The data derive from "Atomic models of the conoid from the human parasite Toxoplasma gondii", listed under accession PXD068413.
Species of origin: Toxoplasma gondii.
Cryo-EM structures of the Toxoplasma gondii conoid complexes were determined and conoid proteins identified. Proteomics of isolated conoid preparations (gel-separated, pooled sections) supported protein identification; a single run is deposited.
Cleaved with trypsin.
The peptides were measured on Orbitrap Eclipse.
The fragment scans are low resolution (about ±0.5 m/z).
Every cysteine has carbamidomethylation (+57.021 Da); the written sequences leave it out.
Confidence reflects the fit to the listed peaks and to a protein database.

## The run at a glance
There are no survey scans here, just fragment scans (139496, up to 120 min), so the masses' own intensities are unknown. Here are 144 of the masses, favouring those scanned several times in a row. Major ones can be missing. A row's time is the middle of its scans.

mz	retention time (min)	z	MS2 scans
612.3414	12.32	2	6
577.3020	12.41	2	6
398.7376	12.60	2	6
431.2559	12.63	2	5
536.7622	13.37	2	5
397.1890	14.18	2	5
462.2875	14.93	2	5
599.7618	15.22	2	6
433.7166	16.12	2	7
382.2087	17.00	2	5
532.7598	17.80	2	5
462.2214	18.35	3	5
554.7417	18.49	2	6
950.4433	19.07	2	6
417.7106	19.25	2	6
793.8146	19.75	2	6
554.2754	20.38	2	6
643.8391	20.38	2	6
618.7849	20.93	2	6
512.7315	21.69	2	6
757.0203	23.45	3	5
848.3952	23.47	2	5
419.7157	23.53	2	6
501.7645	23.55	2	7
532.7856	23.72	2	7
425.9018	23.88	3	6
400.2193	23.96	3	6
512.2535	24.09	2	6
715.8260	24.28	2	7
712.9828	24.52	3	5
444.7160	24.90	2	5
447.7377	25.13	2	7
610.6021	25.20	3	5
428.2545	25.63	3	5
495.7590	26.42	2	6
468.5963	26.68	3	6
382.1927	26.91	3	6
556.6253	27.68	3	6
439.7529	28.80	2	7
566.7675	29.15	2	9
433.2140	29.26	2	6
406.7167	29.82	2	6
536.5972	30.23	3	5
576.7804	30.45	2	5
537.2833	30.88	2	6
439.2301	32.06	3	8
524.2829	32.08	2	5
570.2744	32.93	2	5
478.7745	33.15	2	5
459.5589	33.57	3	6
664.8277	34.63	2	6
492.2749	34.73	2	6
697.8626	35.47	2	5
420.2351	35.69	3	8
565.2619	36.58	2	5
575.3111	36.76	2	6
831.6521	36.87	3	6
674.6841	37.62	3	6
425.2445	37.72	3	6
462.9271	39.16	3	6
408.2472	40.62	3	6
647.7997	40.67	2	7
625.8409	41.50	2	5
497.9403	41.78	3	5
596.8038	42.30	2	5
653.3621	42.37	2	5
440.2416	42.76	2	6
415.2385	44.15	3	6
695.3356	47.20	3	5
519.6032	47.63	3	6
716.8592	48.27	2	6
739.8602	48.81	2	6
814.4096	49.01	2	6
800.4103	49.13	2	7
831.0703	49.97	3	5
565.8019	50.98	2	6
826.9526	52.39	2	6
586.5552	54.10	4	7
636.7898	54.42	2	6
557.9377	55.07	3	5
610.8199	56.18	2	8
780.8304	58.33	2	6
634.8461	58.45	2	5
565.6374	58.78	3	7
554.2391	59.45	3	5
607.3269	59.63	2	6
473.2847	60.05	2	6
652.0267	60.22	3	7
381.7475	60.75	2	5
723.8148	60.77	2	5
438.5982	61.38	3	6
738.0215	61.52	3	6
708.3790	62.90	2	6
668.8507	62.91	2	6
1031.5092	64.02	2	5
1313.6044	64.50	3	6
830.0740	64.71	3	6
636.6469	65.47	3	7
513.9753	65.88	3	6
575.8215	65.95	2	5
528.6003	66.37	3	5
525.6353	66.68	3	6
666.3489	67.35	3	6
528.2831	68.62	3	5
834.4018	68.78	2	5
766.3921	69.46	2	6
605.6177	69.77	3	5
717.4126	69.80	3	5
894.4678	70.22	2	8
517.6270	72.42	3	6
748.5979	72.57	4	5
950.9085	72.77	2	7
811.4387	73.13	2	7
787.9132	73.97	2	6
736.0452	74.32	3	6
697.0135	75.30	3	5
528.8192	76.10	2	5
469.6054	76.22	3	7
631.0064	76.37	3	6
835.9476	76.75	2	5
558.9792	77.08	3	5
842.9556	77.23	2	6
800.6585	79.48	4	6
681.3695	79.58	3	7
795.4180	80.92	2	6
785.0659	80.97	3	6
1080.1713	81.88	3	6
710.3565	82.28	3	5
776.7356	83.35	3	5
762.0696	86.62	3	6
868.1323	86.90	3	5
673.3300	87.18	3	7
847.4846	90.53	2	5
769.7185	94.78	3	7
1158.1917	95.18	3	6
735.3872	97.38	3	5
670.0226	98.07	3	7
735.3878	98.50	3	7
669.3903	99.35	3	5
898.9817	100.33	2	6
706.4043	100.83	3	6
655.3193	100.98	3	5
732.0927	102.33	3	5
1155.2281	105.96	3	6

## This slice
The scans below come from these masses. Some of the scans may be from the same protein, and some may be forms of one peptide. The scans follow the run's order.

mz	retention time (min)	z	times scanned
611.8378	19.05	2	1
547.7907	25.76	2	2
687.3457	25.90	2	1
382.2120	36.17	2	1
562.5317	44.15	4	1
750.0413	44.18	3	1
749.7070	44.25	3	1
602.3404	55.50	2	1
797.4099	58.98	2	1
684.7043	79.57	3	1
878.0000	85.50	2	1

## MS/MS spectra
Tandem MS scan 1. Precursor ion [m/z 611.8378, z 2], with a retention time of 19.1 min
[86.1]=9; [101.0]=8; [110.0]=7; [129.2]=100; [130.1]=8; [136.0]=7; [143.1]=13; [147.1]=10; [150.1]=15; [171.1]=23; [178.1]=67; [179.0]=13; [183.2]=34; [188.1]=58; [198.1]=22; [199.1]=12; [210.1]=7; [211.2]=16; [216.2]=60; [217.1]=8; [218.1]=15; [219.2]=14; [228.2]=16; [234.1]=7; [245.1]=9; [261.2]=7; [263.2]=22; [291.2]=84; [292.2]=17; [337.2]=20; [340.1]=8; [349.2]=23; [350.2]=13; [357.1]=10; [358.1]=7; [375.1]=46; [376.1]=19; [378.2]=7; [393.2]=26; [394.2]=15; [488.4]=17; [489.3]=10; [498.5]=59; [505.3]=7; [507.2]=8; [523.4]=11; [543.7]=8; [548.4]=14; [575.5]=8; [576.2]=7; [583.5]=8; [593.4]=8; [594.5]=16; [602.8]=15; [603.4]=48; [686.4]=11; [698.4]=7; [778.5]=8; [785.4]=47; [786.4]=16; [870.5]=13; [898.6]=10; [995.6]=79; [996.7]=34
Best candidate: KVPISTTYDAK
Probability: 0.99
Also possible: none
From: ER lumen protein-retaining receptor (TGME49_276910, A0A125YNE1)
Peak identities: 129.2 y1-H2O, 995.6 y9, 498.5 y9++, 785.4 y7, 996.7 y9 isotope, 393.2 y7++, 228.2 b2, 211.2 b2-NH3, 786.4 y7 isotope, 218.1 y2, 602.8 precursor-H2O++, 898.6 y8, 147.1 y1, 86.1 imm. L/I, 101.0 a1, 210.1 b2-H2O, 136.0 imm. Y, 698.4 y6

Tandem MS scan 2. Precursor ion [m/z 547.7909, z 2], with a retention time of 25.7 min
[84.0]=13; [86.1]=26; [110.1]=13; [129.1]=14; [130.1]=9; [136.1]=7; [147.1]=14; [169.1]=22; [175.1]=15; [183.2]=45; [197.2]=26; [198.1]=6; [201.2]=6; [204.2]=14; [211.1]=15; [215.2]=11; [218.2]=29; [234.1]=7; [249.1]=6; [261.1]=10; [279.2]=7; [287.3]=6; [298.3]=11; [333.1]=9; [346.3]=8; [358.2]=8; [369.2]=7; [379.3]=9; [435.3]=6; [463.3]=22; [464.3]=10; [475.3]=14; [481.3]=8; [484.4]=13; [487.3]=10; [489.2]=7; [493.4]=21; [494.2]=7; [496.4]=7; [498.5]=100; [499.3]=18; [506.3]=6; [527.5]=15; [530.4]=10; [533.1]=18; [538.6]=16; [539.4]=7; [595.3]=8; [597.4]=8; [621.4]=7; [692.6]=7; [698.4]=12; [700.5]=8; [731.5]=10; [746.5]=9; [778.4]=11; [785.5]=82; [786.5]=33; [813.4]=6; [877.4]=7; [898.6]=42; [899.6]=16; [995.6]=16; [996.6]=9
Relative to scan 1, this peptide measures about 128.09 Da lighter. The peaks in common include that scan's y1, y2, y6, y7, y8 and y9.
Best candidate: VPISTTYDAK
Probability: 0.99
Also possible: none
From: ER lumen protein-retaining receptor (TGME49_276910, A0A125YNE1)
Peak identities: 498.5 b5 or y9++, 785.5 y7, 898.6 y8, 786.5 y7 isotope, 218.2 y2, 197.2 b2, 86.1 imm. L/I, 169.1 a2, 899.6 y8 isotope, 995.6 y9, 147.1 y1, 698.4 y6, 996.6 y9 isotope, 379.3 b4-H2O, 333.1 y3, 597.4 y5, 877.4 b8, 136.1 imm. Y, 496.4 y4, 369.2 a4, 201.2 y2-NH3

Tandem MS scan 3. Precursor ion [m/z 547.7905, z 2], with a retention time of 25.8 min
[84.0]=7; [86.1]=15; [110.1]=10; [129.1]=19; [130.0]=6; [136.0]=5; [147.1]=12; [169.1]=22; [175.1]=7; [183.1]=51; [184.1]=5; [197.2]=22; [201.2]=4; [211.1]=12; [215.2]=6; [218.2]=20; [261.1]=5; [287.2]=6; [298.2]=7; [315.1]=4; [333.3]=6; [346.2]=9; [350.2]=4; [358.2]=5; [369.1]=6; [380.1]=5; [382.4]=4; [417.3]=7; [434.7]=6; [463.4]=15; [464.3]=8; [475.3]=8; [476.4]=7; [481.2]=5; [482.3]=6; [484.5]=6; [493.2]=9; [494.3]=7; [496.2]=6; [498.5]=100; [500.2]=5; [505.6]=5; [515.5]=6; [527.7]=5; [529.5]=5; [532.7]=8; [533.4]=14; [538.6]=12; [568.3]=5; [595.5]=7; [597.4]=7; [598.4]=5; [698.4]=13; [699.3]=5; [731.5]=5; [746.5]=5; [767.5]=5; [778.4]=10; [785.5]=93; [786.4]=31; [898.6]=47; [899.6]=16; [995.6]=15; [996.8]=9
Same precursor as scan 2 and at about the same time. Shared peaks include that scan's y2, y3, y4, y5, y6, y7, y8 and y9.
Best candidate: VPISTTYDAK
Probability: 0.99
Also possible: none
From: ER lumen protein-retaining receptor (TGME49_276910, A0A125YNE1)
Peak identities: 498.5 b5 or y9++, 785.5 y7, 898.6 y8, 786.4 y7 isotope, 169.1 a2, 197.2 b2, 218.2 y2, 129.1 y1-H2O, 899.6 y8 isotope, 995.6 y9, 86.1 imm. L/I, 698.4 y6, 147.1 y1, 538.6 precursor-H2O++, 996.8 y9 isotope, 597.4 y5, 333.3 y3, 496.2 y4, 699.3 y6 isotope, 136.0 imm. Y, 767.5 y7-H2O, 201.2 y2-NH3, 315.1 y3-H2O

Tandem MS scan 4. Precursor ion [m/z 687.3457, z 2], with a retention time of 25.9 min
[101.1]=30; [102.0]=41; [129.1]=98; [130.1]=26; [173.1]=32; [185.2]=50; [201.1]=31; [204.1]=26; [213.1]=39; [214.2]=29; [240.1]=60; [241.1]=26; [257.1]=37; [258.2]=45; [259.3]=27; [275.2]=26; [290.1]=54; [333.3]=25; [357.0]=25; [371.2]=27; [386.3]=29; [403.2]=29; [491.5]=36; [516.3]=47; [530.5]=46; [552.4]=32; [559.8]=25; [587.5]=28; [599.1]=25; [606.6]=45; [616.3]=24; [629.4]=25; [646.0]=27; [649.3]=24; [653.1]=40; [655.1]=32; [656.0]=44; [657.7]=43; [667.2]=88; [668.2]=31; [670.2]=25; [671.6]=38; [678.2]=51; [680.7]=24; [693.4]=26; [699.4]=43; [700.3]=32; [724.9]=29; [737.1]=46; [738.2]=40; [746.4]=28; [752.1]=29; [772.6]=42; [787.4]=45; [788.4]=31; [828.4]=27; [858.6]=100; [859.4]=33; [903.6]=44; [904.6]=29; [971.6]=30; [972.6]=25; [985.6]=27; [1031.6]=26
Best candidate: AAM[+15.9949]LIASGQEPGGR
Probability: 0.99
Also possible: none
From: WD domain, G-beta repeat-containing protein (TGME49_239590, A0A125YMP2)
Peak identities: 858.6 y9, 290.1 b3, 678.2 precursor-H2O++, 516.3 b5, 787.4 y8, 700.3 y7, 971.6 y10, 386.3 y4, 403.2 b4, 587.5 b6, 616.3 y12++

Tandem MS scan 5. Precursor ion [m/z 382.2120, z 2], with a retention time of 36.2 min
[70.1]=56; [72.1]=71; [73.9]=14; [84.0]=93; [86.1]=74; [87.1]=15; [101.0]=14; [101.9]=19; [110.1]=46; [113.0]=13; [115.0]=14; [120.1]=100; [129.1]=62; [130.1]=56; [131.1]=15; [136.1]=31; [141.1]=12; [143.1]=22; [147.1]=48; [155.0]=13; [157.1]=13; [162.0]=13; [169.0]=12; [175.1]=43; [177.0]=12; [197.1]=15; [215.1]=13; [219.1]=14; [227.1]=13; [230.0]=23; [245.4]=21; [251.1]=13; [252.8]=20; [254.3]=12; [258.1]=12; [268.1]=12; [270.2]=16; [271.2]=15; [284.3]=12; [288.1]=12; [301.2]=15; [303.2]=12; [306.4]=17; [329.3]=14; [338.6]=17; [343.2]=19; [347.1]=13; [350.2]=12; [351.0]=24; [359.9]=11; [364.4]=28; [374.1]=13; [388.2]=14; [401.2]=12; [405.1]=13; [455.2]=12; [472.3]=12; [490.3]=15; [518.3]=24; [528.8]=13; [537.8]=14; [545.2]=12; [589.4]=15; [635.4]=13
Best candidate: none found

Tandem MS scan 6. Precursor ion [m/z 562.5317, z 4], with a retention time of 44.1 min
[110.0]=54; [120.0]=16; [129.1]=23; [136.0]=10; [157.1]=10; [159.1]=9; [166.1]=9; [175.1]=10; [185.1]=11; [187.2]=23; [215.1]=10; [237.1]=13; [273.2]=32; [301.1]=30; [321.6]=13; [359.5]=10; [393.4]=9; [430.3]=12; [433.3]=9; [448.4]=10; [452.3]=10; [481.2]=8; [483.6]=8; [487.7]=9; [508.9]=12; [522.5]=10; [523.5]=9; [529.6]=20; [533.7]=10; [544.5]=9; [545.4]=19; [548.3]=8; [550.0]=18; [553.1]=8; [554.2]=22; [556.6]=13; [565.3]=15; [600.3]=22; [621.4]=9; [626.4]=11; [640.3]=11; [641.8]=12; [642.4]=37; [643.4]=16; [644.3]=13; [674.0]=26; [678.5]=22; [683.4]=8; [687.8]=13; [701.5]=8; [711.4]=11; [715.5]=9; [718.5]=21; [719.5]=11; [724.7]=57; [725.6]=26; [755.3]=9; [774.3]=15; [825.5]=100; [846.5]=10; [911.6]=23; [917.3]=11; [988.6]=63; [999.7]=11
Best candidate: SPTEANTVTFTHDKPVEFAR
Probability: 0.99
Also possible: none
From: WD domain, G-beta repeat-containing protein (TGME49_239590, A0A125YMP2)
Peak identities: 724.7 y12++, 110.0 imm. H, 674.0 y11++, 600.3 b6 or y10++, 718.5 y6, 550.0 y9++ or y14+++, 120.0 imm. F, 774.3 y13++, 185.1 b2, 917.3 y16++, 719.5 y6 isotope, 846.5 y7, 157.1 a2 or y1-H2O, 175.1 y1, 621.4 y5, 701.5 b13++ or b7, 683.4 b7-H2O

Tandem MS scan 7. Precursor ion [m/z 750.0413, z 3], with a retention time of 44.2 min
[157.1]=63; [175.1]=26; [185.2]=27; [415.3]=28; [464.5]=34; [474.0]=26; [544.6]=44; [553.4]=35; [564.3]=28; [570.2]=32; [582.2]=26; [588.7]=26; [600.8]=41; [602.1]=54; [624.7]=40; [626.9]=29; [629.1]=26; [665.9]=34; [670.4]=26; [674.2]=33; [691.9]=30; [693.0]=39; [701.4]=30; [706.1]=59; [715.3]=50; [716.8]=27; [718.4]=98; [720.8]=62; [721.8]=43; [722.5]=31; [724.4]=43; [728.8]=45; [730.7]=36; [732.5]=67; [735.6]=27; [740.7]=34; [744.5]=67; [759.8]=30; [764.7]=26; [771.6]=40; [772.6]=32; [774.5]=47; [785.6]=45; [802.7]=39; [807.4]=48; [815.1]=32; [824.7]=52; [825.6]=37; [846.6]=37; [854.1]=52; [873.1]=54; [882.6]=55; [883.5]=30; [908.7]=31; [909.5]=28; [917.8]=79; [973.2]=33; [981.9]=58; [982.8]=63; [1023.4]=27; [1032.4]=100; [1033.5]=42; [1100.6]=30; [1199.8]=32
Best candidate: SPTEANTVTFTHDKPVEFAR picked at isotope +1
Probability: 0.99
Also possible: none
From: WD domain, G-beta repeat-containing protein (TGME49_239590, A0A125YMP2)
Peak identities: 1032.4 y18++, 718.4 y6, 157.1 a2 or y1-H2O, 981.9 y17++, 824.7 y14++, 724.4 y12++, 600.8 y10++, 846.6 y7, 674.2 y11++, 1199.8 y10, 701.4 b7 or b13++, 691.9 b19+++, 415.3 b4, 185.2 b2, 1023.4 y18-H2O++ or y18-NH3++, 582.2 b6-H2O or y15-H2O+++, 175.1 y1

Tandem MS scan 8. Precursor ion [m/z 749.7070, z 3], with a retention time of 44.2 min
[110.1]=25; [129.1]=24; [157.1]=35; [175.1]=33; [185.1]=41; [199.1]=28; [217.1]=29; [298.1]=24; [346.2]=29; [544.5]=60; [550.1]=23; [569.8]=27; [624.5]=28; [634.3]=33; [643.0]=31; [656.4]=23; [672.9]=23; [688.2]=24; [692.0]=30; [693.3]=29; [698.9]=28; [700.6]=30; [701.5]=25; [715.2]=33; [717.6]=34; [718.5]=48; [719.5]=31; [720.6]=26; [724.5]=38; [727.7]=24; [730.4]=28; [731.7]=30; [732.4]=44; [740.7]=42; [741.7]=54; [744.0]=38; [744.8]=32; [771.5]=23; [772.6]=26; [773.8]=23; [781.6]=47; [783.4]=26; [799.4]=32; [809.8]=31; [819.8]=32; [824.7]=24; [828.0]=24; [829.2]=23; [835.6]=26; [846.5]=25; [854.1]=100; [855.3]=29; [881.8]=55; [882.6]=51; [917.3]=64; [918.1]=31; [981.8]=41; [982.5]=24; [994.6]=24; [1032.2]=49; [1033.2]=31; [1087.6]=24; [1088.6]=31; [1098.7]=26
Same neutral mass as scan 6, at another charge and at about the same time. Shared peaks include that scan's b2, y1, y6, y7, y12++ and y16++.
Best candidate: SPTEANTVTFTHDKPVEFAR
Probability: 0.99
Also possible: none
From: WD domain, G-beta repeat-containing protein (TGME49_239590, A0A125YMP2)
Peak identities: 917.3 y16++, 881.8 y15++, 1032.2 y18++, 718.5 y6, 981.8 y17++, 185.1 b2, 724.5 y12++, 744.0 precursor-H2O+++, 157.1 a2 or y1-H2O, 175.1 y1, 783.4 b8-NH3, 1098.7 y9, 846.5 y7, 110.1 imm. H, 824.7 y14++, 550.1 y14+++ or y9++

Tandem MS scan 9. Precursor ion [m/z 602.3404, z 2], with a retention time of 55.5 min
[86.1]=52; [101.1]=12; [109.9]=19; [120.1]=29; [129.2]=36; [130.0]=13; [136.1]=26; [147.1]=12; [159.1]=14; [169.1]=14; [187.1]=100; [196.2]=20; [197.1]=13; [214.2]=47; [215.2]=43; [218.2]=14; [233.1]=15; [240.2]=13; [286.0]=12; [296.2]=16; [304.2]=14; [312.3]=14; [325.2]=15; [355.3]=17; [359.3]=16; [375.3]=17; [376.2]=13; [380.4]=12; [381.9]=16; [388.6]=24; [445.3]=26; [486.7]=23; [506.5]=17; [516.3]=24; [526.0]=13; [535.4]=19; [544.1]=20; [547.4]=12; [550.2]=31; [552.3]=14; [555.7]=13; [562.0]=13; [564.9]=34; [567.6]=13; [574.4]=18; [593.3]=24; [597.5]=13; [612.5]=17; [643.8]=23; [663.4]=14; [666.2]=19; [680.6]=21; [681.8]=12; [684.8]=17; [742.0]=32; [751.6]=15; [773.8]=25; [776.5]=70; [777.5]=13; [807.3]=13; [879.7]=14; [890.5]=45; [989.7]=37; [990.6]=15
Best candidate: none found

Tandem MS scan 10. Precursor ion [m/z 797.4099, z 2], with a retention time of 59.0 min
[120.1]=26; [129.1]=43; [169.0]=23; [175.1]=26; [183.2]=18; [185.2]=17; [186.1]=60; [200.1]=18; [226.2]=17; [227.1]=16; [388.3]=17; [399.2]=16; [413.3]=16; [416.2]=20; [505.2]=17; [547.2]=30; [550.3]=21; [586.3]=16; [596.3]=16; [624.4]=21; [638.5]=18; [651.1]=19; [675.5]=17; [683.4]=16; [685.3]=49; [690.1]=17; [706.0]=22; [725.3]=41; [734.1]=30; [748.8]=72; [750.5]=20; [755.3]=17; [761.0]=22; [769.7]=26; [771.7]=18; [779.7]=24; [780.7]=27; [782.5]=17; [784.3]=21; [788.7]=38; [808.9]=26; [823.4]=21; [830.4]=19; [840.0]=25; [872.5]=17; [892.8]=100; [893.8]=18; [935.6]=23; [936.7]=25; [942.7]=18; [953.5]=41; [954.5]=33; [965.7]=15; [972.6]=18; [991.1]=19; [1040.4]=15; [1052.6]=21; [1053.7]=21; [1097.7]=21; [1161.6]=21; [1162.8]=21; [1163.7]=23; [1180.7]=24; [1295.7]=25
Best candidate: GQIDQVDITYSNIK
Probability: 0.99
Also possible: none
From: FACT complex subunit (FACT140, A0A125YHC4)
Peak identities: 186.1 b2, 129.1 y1-H2O, 725.3 y6, 953.5 y8, 788.7 precursor-H2O++, 1295.7 y11, 1180.7 y10, 169.0 b2-NH3, 624.4 y5, 1052.6 y9

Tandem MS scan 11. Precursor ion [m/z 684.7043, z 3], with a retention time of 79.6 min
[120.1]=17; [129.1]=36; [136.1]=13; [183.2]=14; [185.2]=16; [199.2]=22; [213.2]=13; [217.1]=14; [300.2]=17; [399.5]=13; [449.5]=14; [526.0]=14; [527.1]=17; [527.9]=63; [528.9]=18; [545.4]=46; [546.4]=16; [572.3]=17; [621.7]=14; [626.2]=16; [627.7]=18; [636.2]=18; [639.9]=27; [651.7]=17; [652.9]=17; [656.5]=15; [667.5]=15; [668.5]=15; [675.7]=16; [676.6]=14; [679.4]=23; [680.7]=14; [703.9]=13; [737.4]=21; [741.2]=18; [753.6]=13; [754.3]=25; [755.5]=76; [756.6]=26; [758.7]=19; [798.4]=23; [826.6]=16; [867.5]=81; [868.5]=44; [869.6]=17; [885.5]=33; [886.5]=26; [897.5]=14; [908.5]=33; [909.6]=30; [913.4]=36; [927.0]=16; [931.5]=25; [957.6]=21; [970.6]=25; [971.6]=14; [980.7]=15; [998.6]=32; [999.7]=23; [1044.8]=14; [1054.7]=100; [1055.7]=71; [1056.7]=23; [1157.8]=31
Best candidate: GRGEGDLLSLPSDPLPLSTK
Probability: 0.90
Also possible: none
From: WD domain, G-beta repeat-containing protein (TGME49_239590, A0A125YMP2)
Peak identities: 1054.7 y10, 867.5 b9-H2O, 755.5 y7, 1055.7 y10 isotope, 527.9 y10++, 545.4 y5, 868.5 b9-H2O isotope, 129.1 y1-H2O, 885.5 b9, 998.6 b10, 756.6 y7 isotope, 754.3 b15++, 999.7 b10 isotope, 798.4 b8, 957.6 y9, 741.2 y14++, 572.3 b6, 546.4 y5 isotope, 667.5 b7-H2O, 136.1 b3++

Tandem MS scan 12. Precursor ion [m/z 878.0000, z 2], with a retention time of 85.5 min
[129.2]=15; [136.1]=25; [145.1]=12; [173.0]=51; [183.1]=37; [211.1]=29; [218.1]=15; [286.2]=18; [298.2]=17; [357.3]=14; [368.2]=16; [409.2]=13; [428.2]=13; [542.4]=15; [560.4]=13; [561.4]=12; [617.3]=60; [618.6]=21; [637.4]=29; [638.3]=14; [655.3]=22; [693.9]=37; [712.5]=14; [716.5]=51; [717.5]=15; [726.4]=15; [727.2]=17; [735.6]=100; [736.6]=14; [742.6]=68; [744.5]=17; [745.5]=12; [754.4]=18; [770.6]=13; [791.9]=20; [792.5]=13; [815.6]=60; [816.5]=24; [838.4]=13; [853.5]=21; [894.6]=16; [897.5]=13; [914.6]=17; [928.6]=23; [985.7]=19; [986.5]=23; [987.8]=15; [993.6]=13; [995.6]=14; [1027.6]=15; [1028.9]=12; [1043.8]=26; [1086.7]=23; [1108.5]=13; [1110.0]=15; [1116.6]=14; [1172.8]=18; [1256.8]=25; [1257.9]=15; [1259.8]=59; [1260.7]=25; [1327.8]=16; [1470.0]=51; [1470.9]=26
Best candidate: TALPLSEDLVVGTLQAK
Probability: 0.99
Also possible: none
From: WD domain, G-beta repeat-containing protein (TGME49_239590, A0A125YMP2)
Peak identities: 735.6 y14++, 617.3 y6, 815.6 y8, 1259.8 y12, 716.5 y7, 1470.0 y14, 173.0 b2, 1470.9 y14 isotope, 1043.8 y10, 1260.7 y12 isotope, 816.5 y8 isotope, 928.6 y9, 286.2 b3, 1172.8 y11, 542.4 y5-H2O, 129.2 y1-H2O, 717.5 y7 isotope, 218.1 y2, 712.5 b7, 560.4 y5, 145.1 a2

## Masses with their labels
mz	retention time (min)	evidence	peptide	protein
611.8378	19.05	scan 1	KVPISTTYDAK	ER lumen protein-retaining receptor (A0A125YNE1)
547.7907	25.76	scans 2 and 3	VPISTTYDAK	ER lumen protein-retaining receptor (A0A125YNE1)
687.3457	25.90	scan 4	AAM[+15.9949]LIASGQEPGGR	WD domain, G-beta repeat-containing protein (A0A125YMP2)
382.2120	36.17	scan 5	unknown	-
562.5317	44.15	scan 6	SPTEANTVTFTHDKPVEFAR	WD domain, G-beta repeat-containing protein (A0A125YMP2)
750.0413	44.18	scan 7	SPTEANTVTFTHDKPVEFAR picked at isotope +1	WD domain, G-beta repeat-containing protein (A0A125YMP2)
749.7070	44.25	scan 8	SPTEANTVTFTHDKPVEFAR	WD domain, G-beta repeat-containing protein (A0A125YMP2)
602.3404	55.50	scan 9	unknown	-
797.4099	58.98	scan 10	GQIDQVDITYSNIK	FACT140
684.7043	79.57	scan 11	GRGEGDLLSLPSDPLPLSTK	WD domain, G-beta repeat-containing protein (A0A125YMP2)
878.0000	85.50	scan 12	TALPLSEDLVVGTLQAK	WD domain, G-beta repeat-containing protein (A0A125YMP2)

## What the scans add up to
- Scans 1, 2 and 3: 2 peptides of ER lumen protein-retaining receptor (TGME49_276910, A0A125YNE1). These scans cover residues 83-93 of its 224 residues.
- Scans 4, 6, 7, 8, 11 and 12: 4 peptides of WD domain, G-beta repeat-containing protein (TGME49_239590, A0A125YMP2). These scans cover residues 104-117, 291-310, 489-508 and 533-549 of its 683 residues.